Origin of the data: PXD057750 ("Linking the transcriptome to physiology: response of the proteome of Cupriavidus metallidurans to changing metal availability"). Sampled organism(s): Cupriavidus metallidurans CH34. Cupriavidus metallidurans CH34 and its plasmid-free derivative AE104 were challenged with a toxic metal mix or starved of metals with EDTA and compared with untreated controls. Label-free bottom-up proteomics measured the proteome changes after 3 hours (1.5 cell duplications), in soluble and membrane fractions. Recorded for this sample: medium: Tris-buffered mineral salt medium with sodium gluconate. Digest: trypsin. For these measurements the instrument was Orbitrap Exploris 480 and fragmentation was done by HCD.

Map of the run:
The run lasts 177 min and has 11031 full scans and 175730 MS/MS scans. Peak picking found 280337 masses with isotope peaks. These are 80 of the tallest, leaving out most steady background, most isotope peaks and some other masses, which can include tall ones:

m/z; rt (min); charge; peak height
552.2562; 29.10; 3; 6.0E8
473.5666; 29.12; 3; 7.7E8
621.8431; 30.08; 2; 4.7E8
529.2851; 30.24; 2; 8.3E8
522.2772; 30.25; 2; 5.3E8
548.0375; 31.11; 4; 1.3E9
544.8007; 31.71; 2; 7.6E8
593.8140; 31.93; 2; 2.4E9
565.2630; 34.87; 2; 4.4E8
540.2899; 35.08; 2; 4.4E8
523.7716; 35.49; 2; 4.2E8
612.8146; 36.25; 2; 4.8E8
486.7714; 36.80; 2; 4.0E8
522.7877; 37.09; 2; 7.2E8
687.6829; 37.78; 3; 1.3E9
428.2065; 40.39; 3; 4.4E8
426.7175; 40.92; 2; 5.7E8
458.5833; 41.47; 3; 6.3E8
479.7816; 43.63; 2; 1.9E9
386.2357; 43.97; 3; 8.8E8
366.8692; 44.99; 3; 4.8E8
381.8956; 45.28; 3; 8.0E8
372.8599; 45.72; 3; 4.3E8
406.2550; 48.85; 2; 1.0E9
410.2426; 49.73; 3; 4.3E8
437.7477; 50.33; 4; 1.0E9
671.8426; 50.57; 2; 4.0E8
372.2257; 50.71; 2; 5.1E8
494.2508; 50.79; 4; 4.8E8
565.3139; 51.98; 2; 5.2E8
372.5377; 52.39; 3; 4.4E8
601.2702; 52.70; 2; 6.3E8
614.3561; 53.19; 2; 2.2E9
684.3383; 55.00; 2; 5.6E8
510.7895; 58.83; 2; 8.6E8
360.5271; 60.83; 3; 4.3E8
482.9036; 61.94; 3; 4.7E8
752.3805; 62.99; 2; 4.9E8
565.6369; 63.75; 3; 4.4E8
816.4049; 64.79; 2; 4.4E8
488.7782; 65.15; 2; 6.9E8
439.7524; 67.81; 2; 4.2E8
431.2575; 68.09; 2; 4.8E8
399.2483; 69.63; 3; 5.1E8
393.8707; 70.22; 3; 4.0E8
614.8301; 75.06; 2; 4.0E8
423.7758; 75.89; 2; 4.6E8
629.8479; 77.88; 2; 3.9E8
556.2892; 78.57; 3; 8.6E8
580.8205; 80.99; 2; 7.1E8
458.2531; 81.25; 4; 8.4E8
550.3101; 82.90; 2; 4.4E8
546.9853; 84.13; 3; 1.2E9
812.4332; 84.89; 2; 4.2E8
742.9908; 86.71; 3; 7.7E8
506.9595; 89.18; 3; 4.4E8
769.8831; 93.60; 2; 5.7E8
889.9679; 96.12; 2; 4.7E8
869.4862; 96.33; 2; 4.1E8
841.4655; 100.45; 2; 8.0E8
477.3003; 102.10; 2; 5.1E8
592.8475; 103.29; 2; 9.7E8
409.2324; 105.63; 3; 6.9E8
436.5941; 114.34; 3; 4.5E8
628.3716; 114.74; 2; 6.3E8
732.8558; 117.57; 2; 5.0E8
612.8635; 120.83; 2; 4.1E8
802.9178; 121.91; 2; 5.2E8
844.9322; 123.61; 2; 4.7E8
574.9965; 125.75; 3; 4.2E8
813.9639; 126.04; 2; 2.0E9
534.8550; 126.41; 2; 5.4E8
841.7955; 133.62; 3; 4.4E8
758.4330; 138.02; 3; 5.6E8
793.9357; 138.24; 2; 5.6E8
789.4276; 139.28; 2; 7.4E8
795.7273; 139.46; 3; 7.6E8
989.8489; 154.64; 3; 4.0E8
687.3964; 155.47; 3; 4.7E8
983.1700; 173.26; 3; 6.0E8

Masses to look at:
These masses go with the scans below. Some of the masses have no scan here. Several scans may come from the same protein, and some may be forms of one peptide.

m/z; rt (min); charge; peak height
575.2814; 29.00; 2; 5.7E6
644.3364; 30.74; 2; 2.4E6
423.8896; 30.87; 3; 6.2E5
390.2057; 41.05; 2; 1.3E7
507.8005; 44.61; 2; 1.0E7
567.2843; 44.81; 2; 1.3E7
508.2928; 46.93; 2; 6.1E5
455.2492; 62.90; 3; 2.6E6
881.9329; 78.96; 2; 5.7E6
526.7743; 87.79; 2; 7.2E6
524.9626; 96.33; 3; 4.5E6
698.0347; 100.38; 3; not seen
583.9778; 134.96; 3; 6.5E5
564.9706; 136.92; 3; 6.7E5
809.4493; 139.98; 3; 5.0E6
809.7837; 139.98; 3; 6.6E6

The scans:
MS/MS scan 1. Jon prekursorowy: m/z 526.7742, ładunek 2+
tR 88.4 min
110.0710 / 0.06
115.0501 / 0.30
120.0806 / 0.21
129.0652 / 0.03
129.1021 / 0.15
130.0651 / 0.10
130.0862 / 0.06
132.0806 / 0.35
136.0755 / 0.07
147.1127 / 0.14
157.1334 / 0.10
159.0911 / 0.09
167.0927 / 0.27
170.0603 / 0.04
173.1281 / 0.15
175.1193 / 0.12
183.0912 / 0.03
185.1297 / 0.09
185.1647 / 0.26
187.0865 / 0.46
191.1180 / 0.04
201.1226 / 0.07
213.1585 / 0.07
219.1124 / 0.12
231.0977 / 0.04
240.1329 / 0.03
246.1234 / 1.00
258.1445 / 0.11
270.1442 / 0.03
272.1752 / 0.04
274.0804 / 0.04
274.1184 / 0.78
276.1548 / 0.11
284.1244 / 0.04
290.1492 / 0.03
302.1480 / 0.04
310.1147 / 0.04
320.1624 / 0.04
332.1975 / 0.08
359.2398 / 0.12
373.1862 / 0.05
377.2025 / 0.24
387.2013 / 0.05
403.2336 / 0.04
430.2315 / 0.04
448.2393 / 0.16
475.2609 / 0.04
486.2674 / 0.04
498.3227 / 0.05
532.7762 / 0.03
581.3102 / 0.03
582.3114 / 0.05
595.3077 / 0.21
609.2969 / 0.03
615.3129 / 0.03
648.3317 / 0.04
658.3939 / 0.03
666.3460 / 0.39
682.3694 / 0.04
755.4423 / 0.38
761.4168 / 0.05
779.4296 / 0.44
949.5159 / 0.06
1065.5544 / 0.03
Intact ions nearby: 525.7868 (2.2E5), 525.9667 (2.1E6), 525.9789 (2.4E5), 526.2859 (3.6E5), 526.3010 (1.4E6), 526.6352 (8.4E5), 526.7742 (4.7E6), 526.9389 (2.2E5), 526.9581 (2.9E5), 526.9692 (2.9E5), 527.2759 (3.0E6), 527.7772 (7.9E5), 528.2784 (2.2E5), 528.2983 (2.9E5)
Candidates:
1. SWLAFATEK - 99%
From: 5-methyltetrahydropteroyltriglutamate--homocysteine methyltransferase (metE, Q1LEK0)
Peaks accounted for:
147.1127: y1
276.1548: y2
377.2025: y3
448.2393: y4
595.3077: y5
666.3460: y6
779.4296: y7
274.1184: b2
387.2013: b3
129.1021: y1-H2O
130.0862: y1-NH3
258.1445: y2-H2O
430.2315: y4-H2O
648.3317: y6-H2O
761.4168: y7-H2O
246.1234: a2
157.1334: internal-LA-CO
185.1297: internal-LA
191.1180: internal-AF-CO
219.1124: internal-AF
231.0977: internal-TE
290.1492: internal-AFA
302.1480: internal-FAT-H2O
320.1624: internal-FAT
332.1975: internal-LAF
403.2336: internal-LAFA
120.0806: imm F
159.0911: imm W

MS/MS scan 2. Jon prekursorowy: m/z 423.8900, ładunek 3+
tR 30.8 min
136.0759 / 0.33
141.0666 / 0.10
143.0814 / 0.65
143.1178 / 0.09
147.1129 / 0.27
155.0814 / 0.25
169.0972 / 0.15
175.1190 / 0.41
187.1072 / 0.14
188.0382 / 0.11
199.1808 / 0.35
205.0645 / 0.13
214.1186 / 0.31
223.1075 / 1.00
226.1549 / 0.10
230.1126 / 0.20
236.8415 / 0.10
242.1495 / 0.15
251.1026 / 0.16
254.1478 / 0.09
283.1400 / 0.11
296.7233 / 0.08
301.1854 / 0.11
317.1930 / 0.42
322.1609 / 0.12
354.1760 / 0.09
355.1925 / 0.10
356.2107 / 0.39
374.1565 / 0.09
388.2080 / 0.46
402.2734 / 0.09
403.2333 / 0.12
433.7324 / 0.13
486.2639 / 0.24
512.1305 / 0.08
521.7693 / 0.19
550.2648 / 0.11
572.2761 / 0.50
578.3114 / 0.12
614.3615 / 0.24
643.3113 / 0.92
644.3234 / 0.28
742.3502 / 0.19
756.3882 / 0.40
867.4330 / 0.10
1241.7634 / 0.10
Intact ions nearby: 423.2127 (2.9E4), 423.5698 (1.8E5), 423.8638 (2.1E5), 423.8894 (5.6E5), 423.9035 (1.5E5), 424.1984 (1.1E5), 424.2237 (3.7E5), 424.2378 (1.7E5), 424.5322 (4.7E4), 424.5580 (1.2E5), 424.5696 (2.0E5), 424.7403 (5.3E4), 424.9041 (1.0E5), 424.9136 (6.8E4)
Candidates:
1. AAAATQLAASD(-h2o)AAR - 45%
2. AAAATQLAAS(-h2o)DAAR - 40%
Too few site-determining ions to place the modification firmly.
From: 5-methyltetrahydropteroyltriglutamate--homocysteine methyltransferase (metE, Q1LEK0)
Peaks accounted for under the best match:
175.1190: y1
317.1930: y3
572.2761: y6
643.3113: y7
322.1609: y7^2
143.0814: b2
214.1186: b3
867.4330: y9-NH3
230.1126: internal-AAS

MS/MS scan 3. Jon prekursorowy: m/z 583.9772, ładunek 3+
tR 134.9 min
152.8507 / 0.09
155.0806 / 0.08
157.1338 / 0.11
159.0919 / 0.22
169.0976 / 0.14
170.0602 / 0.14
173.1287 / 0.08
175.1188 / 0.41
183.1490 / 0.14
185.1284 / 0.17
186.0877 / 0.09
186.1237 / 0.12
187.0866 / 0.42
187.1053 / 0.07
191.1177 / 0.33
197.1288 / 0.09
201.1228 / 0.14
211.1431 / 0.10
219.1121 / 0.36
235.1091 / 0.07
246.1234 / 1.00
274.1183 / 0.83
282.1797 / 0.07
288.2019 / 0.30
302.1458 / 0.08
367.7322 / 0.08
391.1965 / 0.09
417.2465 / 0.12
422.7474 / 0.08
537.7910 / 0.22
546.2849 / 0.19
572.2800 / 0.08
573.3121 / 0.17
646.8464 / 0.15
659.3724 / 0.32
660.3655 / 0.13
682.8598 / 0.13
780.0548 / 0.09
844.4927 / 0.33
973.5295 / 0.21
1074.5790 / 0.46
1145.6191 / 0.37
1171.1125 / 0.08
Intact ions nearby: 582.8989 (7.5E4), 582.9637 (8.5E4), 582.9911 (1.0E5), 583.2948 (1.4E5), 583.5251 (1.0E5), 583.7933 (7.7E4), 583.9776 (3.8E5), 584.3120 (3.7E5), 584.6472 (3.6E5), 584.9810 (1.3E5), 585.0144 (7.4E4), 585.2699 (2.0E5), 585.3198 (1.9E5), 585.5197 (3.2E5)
Relative to scan 1, this peptide measures about 697.38 Da heavier. Recurring here: scan 1's b2. Moved by the same mass: scan 1's y1 to 844.4927 (y6 here), y2 to 973.5295 (y7 here), y3 to 1074.5790 (y8 here), y4 to 1145.6191 (y9 here).
Candidates:
1. SWLAFATEK(cam)LEELR - 90%
From: 5-methyltetrahydropteroyltriglutamate--homocysteine methyltransferase (metE, Q1LEK0)
Peaks accounted for:
175.1188: y1
288.2019: y2
417.2465: y3
546.2849: y4
659.3724: y5
844.4927: y6
422.7474: y6^2
973.5295: y7
1074.5790: y8
537.7910: y8^2
1145.6191: y9
573.3121: y9^2
646.8464: y10^2
274.1183: b2
246.1234: a2
157.1338: internal-LA-CO
185.1284: internal-LA
191.1177: internal-AF-CO
219.1121: internal-AF
391.1965: internal-AFAT
159.0919: imm W

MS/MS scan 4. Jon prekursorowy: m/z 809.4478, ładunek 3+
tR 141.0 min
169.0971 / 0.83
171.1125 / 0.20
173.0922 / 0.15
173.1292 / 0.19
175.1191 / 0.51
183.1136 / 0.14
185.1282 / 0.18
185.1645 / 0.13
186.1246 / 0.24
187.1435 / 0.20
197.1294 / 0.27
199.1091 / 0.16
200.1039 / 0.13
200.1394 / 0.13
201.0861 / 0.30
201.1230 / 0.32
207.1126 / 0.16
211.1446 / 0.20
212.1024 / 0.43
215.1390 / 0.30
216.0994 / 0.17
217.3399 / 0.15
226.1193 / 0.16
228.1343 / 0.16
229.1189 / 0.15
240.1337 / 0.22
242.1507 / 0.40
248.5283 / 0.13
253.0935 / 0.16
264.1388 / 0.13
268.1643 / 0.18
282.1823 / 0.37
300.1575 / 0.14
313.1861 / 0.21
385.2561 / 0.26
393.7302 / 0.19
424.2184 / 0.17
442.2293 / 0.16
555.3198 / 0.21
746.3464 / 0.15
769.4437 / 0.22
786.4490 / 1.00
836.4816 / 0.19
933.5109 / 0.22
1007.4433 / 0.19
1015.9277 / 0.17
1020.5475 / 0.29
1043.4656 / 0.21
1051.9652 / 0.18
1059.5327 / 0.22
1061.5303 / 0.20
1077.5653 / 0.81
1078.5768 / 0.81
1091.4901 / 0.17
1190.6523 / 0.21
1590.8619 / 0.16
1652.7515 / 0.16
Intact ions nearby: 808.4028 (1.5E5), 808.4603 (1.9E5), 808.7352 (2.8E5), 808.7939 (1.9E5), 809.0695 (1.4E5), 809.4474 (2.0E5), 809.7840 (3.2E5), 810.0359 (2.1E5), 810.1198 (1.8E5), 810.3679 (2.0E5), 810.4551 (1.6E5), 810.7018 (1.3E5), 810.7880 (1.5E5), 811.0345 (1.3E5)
Candidates:
1. EALQLPALPTTTIGSFPQTTAIR - 90%
From: 5-methyltetrahydropteroyltriglutamate--homocysteine methyltransferase (metE, Q1LEK0)
Peaks accounted for:
175.1191: y1
786.4490: y7
393.7302: y7^2
933.5109: y8
1020.5475: y9
1077.5653: y10
1190.6523: y11
1590.8619: y15
201.0861: b2
442.2293: b4
555.3198: b5
836.4816: b8
424.2184: b4-H2O
173.0922: a2
282.1823: internal-LPA
300.1575: internal-PTT
313.1861: internal-ALQ
1078.5768: y10 isotope

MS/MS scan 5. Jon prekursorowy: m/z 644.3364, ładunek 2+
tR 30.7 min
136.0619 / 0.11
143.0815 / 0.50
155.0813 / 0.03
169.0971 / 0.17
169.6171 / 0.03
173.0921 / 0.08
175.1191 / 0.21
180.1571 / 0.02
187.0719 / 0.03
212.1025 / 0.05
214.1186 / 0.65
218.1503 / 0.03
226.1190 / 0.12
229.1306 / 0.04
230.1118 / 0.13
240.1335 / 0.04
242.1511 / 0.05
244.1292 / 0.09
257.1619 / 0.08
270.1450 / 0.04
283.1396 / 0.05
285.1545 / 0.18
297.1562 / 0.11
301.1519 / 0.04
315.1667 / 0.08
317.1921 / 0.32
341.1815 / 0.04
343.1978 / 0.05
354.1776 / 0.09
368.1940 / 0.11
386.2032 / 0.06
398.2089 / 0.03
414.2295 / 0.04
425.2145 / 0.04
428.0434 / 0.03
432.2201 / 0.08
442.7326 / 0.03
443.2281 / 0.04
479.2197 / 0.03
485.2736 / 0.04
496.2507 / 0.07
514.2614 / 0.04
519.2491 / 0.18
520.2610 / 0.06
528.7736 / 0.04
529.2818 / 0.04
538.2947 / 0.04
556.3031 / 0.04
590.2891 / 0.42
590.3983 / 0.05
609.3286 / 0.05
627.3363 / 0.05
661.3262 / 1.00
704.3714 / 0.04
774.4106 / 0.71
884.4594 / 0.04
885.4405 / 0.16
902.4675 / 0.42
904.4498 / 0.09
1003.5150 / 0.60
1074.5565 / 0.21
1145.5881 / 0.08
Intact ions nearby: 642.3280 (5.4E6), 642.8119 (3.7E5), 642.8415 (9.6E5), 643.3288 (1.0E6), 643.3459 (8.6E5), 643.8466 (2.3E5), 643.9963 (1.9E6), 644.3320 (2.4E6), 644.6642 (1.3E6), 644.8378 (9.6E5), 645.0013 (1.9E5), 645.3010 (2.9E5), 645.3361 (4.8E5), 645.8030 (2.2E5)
Candidates:
1. AAAATQLAASDAAR - 99%
From: 5-methyltetrahydropteroyltriglutamate--homocysteine methyltransferase (metE, Q1LEK0)
Peaks accounted for:
175.1191: y1
317.1921: y3
432.2201: y4
519.2491: y5
590.2891: y6
661.3262: y7
774.4106: y8
902.4675: y9
1003.5150: y10
1074.5565: y11
1145.5881: y12
143.0815: b2
214.1186: b3
285.1545: b4
386.2032: b5
514.2614: b6
229.1306: y2-NH3
884.4594: y9-H2O
885.4405: y9-NH3
442.7326: y9-H2O^2
443.2281: y9-NH3^2
528.7736: y11-H2O^2
368.1940: b5-H2O
496.2507: b6-H2O
257.1619: a4
155.0813: internal-AT-H2O
173.0921: internal-AT
187.0719: internal-DA
212.1025: internal-TQ-H2O
226.1190: internal-AAT-H2O
230.1118: internal-TQ
242.1511: internal-QL
244.1292: internal-AAT
283.1396: internal-ATQ-H2O
301.1519: internal-ATQ
315.1667: internal-AAAT
343.1978: internal-TQL

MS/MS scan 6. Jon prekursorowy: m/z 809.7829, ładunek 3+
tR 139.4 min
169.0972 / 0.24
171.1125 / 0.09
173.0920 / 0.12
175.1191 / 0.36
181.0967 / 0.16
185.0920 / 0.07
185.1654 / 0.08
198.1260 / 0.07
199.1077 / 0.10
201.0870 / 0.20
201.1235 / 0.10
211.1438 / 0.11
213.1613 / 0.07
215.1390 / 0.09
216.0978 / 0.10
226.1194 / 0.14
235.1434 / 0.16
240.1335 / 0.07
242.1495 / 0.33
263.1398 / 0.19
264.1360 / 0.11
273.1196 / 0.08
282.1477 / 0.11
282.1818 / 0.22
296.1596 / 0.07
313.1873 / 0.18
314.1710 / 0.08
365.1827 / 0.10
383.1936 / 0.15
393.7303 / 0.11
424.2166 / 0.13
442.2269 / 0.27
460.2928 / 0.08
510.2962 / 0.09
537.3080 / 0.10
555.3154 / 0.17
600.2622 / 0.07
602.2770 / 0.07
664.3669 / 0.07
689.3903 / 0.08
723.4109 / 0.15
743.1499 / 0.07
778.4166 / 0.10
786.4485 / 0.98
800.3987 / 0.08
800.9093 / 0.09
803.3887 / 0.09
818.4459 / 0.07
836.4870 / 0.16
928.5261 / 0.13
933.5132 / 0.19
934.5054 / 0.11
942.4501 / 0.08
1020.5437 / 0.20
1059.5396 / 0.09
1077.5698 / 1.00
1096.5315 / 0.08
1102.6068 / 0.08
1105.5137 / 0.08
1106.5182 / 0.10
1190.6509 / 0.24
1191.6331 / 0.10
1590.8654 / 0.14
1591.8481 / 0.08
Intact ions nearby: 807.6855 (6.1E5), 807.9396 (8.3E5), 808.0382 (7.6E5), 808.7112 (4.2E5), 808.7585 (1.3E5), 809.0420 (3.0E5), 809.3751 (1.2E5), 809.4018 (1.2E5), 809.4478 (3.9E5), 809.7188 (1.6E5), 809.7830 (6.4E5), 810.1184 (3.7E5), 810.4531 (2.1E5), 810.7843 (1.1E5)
Candidates:
1. EALQLPALPTTTIGSFPQTTAIR with an M+1 precursor - 99%
From: 5-methyltetrahydropteroyltriglutamate--homocysteine methyltransferase (metE, Q1LEK0)
Peaks accounted for:
175.1191: y1
460.2928: y4
689.3903: y6
786.4485: y7
393.7303: y7^2
933.5132: y8
1020.5437: y9
1077.5698: y10
1190.6509: y11
1590.8654: y15
201.0870: b2
314.1710: b3
442.2269: b4
555.3154: b5
723.4109: b7
836.4870: b8
296.1596: b3-H2O
424.2166: b4-H2O
537.3080: b5-H2O
173.0920: a2
169.0972: internal-PA
171.1125: internal-IG
181.0967: internal-PT-H2O
198.1260: internal-PQ-CO
199.1077: internal-PT
211.1438: internal-LP
215.1390: internal-TI
226.1194: internal-PQ
242.1495: internal-LQ
282.1818: internal-LPA
313.1873: internal-ALQ

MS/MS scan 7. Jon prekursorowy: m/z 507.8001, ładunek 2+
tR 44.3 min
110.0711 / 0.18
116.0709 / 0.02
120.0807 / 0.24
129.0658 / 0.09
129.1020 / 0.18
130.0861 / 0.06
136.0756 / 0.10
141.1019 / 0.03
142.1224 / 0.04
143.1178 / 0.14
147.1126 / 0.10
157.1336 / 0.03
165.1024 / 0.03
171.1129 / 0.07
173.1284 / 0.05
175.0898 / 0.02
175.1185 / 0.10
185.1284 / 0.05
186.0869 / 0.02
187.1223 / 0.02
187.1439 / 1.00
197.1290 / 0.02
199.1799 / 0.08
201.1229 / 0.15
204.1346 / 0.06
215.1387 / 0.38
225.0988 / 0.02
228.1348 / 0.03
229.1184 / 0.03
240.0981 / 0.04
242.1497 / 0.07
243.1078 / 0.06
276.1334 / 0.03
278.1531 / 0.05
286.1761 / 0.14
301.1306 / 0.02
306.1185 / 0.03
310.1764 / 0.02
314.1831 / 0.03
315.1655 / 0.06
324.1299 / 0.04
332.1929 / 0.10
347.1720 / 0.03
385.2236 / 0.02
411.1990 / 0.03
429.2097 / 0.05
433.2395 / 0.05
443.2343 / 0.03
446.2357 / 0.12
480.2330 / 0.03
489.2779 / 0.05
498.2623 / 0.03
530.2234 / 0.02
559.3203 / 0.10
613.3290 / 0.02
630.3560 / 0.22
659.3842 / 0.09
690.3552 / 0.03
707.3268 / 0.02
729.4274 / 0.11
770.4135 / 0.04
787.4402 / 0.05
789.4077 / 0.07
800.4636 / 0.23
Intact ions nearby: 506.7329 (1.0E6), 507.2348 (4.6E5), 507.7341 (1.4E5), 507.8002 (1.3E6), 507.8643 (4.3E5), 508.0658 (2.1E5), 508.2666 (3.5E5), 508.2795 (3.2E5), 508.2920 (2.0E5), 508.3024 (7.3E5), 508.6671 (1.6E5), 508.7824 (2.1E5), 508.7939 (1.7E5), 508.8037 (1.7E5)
Candidates:
1. TLAVALNQGK - 99%
From: 5-methyltetrahydropteroyltriglutamate--homocysteine methyltransferase (metE, Q1LEK0)
Peaks accounted for:
147.1126: y1
204.1346: y2
332.1929: y3
446.2357: y4
559.3203: y5
630.3560: y6
729.4274: y7
800.4636: y8
215.1387: b2
286.1761: b3
129.1020: y1-H2O
130.0861: y1-NH3
314.1831: y3-H2O
315.1655: y3-NH3
429.2097: y4-NH3
613.3290: y6-NH3
197.1290: b2-H2O
187.1439: a2
143.1178: internal-AV-CO
157.1336: internal-LA-CO
171.1129: internal-AV
185.1284: internal-LA
186.0869: internal-QG
228.1348: internal-LN
242.1497: internal-AVA
243.1078: internal-NQ

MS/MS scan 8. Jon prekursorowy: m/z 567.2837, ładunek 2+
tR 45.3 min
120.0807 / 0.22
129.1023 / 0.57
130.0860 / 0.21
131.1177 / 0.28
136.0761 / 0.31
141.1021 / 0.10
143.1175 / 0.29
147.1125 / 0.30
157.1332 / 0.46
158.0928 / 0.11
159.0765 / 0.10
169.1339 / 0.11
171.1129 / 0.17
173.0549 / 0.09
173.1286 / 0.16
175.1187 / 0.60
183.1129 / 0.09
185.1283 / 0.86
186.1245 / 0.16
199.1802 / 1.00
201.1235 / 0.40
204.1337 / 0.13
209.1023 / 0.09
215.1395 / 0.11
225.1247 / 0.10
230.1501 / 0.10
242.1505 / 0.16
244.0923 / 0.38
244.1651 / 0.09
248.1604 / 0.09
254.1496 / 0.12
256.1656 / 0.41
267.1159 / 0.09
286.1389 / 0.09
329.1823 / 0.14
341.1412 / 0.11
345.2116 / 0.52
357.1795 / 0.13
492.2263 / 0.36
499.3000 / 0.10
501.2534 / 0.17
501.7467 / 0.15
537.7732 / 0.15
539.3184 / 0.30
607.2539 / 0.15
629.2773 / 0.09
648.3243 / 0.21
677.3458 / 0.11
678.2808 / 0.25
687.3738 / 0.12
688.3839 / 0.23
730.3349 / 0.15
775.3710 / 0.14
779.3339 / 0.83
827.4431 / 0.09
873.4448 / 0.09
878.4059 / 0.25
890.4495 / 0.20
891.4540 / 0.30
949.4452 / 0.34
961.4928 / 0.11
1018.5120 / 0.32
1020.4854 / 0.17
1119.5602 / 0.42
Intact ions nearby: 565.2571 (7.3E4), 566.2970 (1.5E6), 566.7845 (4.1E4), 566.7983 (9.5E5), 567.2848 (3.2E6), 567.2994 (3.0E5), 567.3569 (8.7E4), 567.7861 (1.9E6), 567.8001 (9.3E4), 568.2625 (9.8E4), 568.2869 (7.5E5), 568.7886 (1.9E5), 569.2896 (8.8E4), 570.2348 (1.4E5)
Candidates:
1. LAAVTADMADR - 99%
From: 5-methyltetrahydropteroyltriglutamate--homocysteine methyltransferase (metE, Q1LEK0)
Peaks accounted for:
175.1187: y1
492.2263: y4
607.2539: y5
678.2808: y6
779.3339: y7
878.4059: y8
949.4452: y9
1020.4854: y10
185.1283: b2
256.1656: b3
158.0928: y1-NH3
501.7467: y10-H2O^2
157.1332: a2
242.1505: internal-AAV

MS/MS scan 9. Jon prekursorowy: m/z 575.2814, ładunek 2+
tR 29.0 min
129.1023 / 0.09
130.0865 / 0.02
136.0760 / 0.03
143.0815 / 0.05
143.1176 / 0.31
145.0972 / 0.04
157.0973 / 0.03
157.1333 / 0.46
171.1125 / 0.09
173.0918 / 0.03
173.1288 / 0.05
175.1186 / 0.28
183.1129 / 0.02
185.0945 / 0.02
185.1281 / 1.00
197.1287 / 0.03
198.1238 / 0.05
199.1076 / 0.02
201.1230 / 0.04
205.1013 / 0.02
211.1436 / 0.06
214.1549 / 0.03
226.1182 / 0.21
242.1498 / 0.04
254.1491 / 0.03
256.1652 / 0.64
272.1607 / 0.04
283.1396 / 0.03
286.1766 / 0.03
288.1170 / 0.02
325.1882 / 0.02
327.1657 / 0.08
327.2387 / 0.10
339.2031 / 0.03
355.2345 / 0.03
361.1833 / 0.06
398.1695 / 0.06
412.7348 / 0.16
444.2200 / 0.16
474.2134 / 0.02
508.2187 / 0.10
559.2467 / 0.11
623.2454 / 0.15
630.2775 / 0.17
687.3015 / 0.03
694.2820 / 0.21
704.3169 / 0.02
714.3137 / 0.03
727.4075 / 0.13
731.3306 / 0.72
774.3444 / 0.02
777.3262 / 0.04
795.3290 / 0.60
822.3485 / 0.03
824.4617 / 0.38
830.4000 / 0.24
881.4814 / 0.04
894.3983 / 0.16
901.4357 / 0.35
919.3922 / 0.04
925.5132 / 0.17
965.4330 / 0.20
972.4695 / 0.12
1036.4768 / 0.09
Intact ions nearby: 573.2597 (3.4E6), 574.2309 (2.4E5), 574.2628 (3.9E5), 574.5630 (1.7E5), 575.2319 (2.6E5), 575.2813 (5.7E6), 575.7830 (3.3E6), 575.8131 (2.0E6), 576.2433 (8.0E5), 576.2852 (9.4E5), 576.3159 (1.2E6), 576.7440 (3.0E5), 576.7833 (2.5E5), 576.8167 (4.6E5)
Compared with scan 8, the neutral mass is about 16.00 Da heavier. The peaks in common include scan 8's b2, b3 and y1. Shifted by that mass: that scan's y4 to 508.2187, y5 to 623.2454, y6 to 694.2820, y7 to 795.3290, y8 to 894.3983.
Candidates:
1. LAAVTADM(ox)ADR - 99%
From: 5-methyltetrahydropteroyltriglutamate--homocysteine methyltransferase (metE, Q1LEK0)
Peaks accounted for:
175.1186: y1
361.1833: y3
508.2187: y4
623.2454: y5
694.2820: y6
795.3290: y7
398.1695: y7^2
894.3983: y8
965.4330: y9
1036.4768: y10
185.1281: b2
256.1652: b3
355.2345: b4
444.2200: y4-CH4SO
559.2467: y5-CH4SO
731.3306: y7-CH4SO
777.3262: y7-H2O
830.4000: y8-CH4SO
901.4357: y9-CH4SO
474.2134: y9-H2O^2
972.4695: y10-CH4SO
157.1333: a2
327.2387: a4
143.0815: internal-AA
143.1176: internal-AV-CO
145.0972: internal-TA-CO
171.1125: internal-AV
173.0918: internal-TA
173.1288: internal-VT-CO
183.1129: internal-VT-H2O
201.1230: internal-VT
242.1498: internal-AAV
254.1491: internal-AVT-H2O
272.1607: internal-AVT
288.1170: internal-TAD

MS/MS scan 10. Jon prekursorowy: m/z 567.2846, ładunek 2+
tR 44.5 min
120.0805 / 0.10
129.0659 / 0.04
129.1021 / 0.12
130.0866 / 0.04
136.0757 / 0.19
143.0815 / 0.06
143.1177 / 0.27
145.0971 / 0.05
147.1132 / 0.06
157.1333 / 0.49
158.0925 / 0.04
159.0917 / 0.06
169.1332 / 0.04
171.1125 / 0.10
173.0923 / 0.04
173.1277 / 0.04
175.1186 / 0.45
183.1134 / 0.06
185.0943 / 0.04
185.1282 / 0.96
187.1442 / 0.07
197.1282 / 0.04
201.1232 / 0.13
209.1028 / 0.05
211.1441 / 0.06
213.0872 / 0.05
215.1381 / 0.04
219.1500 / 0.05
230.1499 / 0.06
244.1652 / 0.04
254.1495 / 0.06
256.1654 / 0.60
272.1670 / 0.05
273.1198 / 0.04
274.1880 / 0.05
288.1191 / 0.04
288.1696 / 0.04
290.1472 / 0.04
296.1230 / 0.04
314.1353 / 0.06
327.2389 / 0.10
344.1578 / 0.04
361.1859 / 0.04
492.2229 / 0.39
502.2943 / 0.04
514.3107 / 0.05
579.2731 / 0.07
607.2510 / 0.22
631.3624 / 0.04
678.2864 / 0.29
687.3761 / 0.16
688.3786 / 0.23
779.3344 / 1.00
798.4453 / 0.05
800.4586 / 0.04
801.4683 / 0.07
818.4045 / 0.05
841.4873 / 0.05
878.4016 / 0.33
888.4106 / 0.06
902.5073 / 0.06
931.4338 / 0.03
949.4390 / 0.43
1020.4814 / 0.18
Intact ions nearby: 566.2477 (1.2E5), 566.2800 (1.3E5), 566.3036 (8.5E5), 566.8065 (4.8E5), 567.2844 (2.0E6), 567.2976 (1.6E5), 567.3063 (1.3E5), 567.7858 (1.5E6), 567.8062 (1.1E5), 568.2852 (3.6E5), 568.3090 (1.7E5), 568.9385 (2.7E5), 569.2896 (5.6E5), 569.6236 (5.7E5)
The same precursor as scan 8. Recurring here: scan 8's y1, y4, y5, y6, y7, y8, y9 and y10.
Candidates:
1. LAAVTADMADR - 99%
From: 5-methyltetrahydropteroyltriglutamate--homocysteine methyltransferase (metE, Q1LEK0)
Peaks accounted for:
175.1186: y1
290.1472: y2
361.1859: y3
492.2229: y4
607.2510: y5
678.2864: y6
779.3344: y7
878.4016: y8
949.4390: y9
1020.4814: y10
185.1282: b2
256.1654: b3
158.0925: y1-NH3
273.1198: y2-NH3
344.1578: y3-NH3
931.4338: y9-H2O
157.1333: a2
143.0815: internal-AA
143.1177: internal-AV-CO
145.0971: internal-TA-CO
171.1125: internal-AV
173.0923: internal-TA
173.1277: internal-VT-CO
183.1134: internal-VT-H2O
201.1232: internal-VT
288.1191: internal-TAD

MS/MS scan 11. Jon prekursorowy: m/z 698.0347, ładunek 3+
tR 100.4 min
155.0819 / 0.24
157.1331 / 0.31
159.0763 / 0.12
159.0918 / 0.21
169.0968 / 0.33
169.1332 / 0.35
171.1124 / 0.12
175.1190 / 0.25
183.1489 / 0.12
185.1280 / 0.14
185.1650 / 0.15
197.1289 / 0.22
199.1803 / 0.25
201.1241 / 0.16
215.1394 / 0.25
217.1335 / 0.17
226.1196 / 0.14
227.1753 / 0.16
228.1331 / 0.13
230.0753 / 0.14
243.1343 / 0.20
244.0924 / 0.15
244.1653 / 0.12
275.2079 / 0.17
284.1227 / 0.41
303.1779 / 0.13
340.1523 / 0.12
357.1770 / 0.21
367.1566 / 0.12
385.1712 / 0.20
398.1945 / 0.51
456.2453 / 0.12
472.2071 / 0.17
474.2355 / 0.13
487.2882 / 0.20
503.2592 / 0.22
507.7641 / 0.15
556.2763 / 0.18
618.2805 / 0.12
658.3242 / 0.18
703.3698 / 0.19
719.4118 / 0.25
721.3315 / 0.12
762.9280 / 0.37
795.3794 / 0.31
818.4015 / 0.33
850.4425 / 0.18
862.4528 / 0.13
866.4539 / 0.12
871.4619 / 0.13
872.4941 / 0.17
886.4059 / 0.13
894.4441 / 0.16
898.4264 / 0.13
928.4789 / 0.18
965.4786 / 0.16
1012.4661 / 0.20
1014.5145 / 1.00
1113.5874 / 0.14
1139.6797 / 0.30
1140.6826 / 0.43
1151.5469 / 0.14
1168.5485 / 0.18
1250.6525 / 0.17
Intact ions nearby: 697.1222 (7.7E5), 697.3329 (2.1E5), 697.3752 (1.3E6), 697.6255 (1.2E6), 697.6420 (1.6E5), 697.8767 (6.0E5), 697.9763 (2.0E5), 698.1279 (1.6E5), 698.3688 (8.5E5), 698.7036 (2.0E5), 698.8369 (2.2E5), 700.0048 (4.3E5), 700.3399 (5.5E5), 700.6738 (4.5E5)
Candidates:
1. IAPSC(cam)SLLHVPVSLDAEQR - 99%
From: 5-methyltetrahydropteroyltriglutamate--homocysteine methyltransferase (metE, Q1LEK0)
Peaks accounted for:
175.1190: y1
303.1779: y2
503.2592: y4
618.2805: y5
818.4015: y7
1014.5145: y9
507.7641: y9^2
1113.5874: y10
1250.6525: y11
862.4528: y15^2
185.1280: b2
357.1770: y6-H2O^2
157.1331: a2
474.2355: internal-C(cam)SLL
658.3242: internal-PSC(cam)SLL

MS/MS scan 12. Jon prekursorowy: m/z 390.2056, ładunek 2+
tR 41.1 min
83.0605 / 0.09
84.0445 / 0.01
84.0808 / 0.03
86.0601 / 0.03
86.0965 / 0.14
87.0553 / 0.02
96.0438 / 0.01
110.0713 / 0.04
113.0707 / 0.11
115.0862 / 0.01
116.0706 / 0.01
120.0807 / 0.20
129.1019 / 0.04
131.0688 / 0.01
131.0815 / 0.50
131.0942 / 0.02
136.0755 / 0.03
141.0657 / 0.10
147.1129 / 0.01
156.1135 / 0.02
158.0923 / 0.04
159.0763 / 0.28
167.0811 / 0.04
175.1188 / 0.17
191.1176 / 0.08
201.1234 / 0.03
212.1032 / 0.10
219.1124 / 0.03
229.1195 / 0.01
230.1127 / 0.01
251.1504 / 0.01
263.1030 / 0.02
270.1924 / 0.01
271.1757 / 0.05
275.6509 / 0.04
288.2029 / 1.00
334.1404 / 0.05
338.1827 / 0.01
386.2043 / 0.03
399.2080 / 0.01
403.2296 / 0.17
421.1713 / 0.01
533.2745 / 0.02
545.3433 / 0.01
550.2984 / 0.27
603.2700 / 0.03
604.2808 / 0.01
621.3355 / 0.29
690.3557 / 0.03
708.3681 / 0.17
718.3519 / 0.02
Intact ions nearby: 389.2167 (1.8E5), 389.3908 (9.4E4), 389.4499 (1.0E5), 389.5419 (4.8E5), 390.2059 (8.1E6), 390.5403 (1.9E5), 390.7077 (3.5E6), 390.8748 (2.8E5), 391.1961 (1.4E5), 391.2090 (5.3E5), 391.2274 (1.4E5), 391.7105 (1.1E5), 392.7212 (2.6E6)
Candidates:
1. ASAFDIR - 99%
From: 5-methyltetrahydropteroyltriglutamate--homocysteine methyltransferase (metE, Q1LEK0)
Peaks accounted for:
175.1188: y1
288.2029: y2
403.2296: y3
550.2984: y4
275.6509: y4^2
621.3355: y5
708.3681: y6
159.0763: b2
230.1127: b3
158.0923: y1-NH3
270.1924: y2-H2O
271.1757: y2-NH3
386.2043: y3-NH3
533.2745: y4-NH3
690.3557: y6-H2O
141.0657: b2-H2O
212.1032: b3-H2O
131.0815: a2
191.1176: internal-AF-CO
201.1234: internal-DI-CO
219.1124: internal-AF
229.1195: internal-DI
263.1030: internal-FD
334.1404: internal-AFD
421.1713: internal-SAFD
86.0965: imm L/I
120.0807: imm F

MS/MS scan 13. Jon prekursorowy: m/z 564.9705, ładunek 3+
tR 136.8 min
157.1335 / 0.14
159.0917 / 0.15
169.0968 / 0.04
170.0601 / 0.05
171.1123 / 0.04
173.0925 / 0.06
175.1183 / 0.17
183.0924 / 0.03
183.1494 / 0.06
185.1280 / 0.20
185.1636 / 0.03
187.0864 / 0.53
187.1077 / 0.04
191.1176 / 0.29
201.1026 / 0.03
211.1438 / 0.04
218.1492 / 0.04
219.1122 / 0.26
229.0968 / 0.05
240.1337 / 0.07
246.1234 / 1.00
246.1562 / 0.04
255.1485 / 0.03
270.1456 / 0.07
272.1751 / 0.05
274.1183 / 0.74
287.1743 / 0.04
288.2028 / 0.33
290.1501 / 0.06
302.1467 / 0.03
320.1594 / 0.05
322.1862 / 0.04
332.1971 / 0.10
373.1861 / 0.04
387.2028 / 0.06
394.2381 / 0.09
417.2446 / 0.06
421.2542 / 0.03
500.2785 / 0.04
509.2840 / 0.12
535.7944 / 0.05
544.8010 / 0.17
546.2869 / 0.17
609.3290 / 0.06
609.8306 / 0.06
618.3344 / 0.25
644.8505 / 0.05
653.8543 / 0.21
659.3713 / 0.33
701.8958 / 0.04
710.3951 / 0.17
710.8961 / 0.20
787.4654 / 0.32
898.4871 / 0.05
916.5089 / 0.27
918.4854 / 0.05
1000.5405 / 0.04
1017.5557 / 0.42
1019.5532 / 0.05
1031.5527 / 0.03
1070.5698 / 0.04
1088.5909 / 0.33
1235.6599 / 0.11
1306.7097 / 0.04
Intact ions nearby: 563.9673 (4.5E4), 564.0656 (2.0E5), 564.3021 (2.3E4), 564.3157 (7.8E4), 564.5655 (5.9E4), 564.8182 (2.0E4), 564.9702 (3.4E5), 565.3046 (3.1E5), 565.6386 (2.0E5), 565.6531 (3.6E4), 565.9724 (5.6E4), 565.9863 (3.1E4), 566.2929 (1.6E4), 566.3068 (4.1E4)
Compared with scan 3, this peptide measures about 57.02 Da lighter. The peaks in common include scan 3's b2, y1, y2, y3, y4 and y5. Moved by the same mass, divided by the ion's charge: that scan's y6 to 787.4654, y6^2 to 394.2381, y7 to 916.5089, y8 to 1017.5557, y8^2 to 509.2840.
Candidates:
1. SWLAFATEKLEELR - 99%
From: 5-methyltetrahydropteroyltriglutamate--homocysteine methyltransferase (metE, Q1LEK0)
Peaks accounted for:
175.1183: y1
288.2028: y2
417.2446: y3
546.2869: y4
659.3713: y5
787.4654: y6
394.2381: y6^2
916.5089: y7
1017.5557: y8
509.2840: y8^2
1088.5909: y9
544.8010: y9^2
1235.6599: y10
618.3344: y10^2
1306.7097: y11
653.8543: y11^2
710.3951: y12^2
274.1183: b2
387.2028: b3
500.2785: y8-H2O^2
535.7944: y9-H2O^2
609.3290: y10-H2O^2
644.8505: y11-H2O^2
246.1234: a2
157.1335: internal-LA-CO
173.0925: internal-AT
185.1280: internal-LA
191.1176: internal-AF-CO
219.1122: internal-AF
290.1501: internal-AFA
320.1594: internal-FAT
332.1971: internal-LAF
159.0917: imm W
609.8306: y10-H2O^2 isotope
710.8961: y12^2 isotope

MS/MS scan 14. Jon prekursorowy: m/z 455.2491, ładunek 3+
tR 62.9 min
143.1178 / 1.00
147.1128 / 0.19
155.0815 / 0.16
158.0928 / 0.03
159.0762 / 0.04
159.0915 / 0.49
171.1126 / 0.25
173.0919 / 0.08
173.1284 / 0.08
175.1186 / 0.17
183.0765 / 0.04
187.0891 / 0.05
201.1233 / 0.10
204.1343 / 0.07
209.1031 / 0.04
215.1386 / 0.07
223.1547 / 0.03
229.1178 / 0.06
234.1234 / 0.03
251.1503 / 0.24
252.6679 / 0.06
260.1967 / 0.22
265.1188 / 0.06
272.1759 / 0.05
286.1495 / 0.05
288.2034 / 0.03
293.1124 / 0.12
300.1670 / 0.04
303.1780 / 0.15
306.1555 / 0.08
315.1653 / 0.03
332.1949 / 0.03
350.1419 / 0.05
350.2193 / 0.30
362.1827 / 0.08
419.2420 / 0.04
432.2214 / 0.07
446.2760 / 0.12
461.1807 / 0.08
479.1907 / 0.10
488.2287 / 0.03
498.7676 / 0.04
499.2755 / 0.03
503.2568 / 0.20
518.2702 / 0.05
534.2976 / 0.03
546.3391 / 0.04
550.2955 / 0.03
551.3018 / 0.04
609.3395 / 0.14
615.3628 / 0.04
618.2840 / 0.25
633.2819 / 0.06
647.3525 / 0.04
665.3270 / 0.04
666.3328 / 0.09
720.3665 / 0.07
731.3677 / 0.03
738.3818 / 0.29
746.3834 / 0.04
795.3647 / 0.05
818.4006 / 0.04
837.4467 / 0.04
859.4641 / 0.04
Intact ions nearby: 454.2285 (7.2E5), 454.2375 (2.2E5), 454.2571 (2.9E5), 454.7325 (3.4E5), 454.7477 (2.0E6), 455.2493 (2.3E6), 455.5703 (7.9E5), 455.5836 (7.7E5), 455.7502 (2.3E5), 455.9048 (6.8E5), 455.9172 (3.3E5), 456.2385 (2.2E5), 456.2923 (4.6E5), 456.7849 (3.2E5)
Against scan 11, the neutral mass is about 728.36 Da lighter. Recurring here: scan 11's y1, y2, y4, y5 and y7.
Candidates:
1. LHVPVSLDAEQR - 99%
From: 5-methyltetrahydropteroyltriglutamate--homocysteine methyltransferase (metE, Q1LEK0)
Peaks accounted for:
175.1186: y1
303.1780: y2
432.2214: y3
503.2568: y4
618.2840: y5
731.3677: y6
818.4006: y7
251.1503: b2
350.2193: b3
546.3391: b5
158.0928: y1-NH3
286.1495: y2-NH3
615.3628: b6-H2O
223.1547: a2

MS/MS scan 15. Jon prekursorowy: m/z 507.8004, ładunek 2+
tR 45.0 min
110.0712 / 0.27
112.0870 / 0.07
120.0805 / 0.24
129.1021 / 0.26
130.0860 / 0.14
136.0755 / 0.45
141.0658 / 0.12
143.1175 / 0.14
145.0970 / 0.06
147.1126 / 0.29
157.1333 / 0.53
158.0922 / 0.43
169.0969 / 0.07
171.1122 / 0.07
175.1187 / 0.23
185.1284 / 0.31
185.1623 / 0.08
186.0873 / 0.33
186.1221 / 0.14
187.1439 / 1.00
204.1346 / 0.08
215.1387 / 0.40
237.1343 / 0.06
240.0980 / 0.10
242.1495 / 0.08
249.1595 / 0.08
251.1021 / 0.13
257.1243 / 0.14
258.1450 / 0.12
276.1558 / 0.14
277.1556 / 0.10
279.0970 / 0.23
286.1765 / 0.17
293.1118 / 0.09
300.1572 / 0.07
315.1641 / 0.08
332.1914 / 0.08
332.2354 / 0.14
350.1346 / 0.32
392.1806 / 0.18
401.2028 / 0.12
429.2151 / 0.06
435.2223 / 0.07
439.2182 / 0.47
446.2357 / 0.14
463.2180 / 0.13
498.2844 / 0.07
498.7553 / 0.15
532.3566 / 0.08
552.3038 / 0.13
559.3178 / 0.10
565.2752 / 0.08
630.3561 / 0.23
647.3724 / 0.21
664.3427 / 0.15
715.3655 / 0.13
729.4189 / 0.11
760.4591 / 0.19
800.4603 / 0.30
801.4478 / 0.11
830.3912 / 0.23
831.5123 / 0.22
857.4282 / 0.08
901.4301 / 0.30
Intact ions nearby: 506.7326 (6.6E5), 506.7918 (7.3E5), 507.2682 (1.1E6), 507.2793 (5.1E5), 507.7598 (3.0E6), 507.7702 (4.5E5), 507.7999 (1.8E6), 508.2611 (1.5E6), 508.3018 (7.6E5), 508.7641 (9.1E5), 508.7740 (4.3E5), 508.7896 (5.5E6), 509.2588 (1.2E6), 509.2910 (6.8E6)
Same precursor as scan 7. Recurring here: that scan's y1, y2, y3, y4, y5, y6, y7 and y8.
Candidates:
1. TLAVALNQGK - 99%
From: 5-methyltetrahydropteroyltriglutamate--homocysteine methyltransferase (metE, Q1LEK0)
Peaks accounted for:
147.1126: y1
204.1346: y2
332.1914: y3
446.2357: y4
559.3178: y5
630.3561: y6
729.4189: y7
800.4603: y8
215.1387: b2
286.1765: b3
129.1021: y1-H2O
130.0860: y1-NH3
186.1221: y2-H2O
315.1641: y3-NH3
187.1439: a2
242.1495: internal-AVA
Probable co-eluting peptide: IADYIYEK (2+), giving b2 185.1284, y2 276.1558, b3 300.1572, y3 439.2182, b4 463.2180, y4 552.3038, y5 715.3655, y6 830.3912, y7 901.4301

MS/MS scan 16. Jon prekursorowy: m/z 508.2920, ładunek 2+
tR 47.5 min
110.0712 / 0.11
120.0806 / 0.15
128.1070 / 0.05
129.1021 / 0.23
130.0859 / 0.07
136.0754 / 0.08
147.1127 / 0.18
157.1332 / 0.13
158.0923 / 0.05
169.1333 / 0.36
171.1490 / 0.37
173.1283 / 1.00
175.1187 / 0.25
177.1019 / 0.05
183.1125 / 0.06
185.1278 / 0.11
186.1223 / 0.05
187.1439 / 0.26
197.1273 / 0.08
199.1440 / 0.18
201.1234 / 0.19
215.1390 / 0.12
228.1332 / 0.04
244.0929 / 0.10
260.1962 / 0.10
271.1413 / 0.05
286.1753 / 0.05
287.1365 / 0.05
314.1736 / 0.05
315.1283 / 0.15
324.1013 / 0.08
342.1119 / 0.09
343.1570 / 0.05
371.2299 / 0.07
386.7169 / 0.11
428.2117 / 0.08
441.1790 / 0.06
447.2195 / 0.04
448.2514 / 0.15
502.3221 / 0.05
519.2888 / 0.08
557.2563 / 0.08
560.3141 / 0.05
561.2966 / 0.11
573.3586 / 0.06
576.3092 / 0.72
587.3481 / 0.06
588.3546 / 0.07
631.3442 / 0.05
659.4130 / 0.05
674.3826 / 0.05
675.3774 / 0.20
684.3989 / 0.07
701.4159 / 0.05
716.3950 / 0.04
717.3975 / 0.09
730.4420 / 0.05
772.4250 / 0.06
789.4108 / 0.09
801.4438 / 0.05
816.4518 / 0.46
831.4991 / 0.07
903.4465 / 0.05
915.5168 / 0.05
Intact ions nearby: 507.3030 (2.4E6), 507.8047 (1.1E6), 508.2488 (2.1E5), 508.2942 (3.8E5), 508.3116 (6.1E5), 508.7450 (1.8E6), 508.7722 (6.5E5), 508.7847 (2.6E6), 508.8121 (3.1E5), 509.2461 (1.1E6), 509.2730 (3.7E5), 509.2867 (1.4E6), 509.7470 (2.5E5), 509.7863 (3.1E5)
Against scan 15, this peptide measures about 0.98 Da heavier. Recurring here: that scan's b2, b3 and y1. Shifted by that mass: scan 15's y4 to 447.2195, y5 to 560.3141, y6 to 631.3442, y8 to 801.4438.
Candidates:
1. TLAVALN(deam)QGK - 70%
2. TLAVALNQ(deam)GK - 15%
Too few site-determining ions to place the modification firmly.
From: 5-methyltetrahydropteroyltriglutamate--homocysteine methyltransferase (metE, Q1LEK0)
Peaks accounted for under the best match:
147.1127: y1
447.2195: y4
560.3141: y5
631.3442: y6
801.4438: y8
215.1390: b2
286.1753: b3
684.3989: b7
129.1021: y1-H2O
130.0859: y1-NH3
186.1223: y2-H2O
197.1273: b2-H2O
187.1439: a2

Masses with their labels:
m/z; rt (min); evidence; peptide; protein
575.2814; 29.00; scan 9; LAAVTADM(ox)ADR; metE
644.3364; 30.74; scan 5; AAAATQLAASDAAR; metE
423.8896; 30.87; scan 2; AAAATQLAASD(-h2o)AAR (site uncertain); metE
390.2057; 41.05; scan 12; ASAFDIR; metE
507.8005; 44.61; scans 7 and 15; TLAVALNQGK; metE
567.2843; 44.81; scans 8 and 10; LAAVTADMADR; metE
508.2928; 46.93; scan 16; TLAVALN(deam)QGK (site uncertain); metE
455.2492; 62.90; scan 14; LHVPVSLDAEQR; metE
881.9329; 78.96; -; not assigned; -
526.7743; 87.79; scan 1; SWLAFATEK; metE
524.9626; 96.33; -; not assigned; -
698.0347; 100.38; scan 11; IAPSC(cam)SLLHVPVSLDAEQR; metE
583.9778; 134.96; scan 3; SWLAFATEK(cam)LEELR; metE
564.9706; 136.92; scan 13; SWLAFATEKLEELR; metE
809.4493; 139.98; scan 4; EALQLPALPTTTIGSFPQTTAIR; metE
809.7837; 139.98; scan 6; EALQLPALPTTTIGSFPQTTAIR with an M+1 precursor; metE

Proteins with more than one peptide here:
- Scans 1, 2, 3, 4, 5, 6, 7, 8, 9, 10, 11, 12, 13, 14, 15 and 16: 9 peptides of 5-methyltetrahydropteroyltriglutamate--homocysteine methyltransferase (metE, Q1LEK0). These scans cover residues 323-341, 348-385, 403-420 and 426-448 of its 803 residues.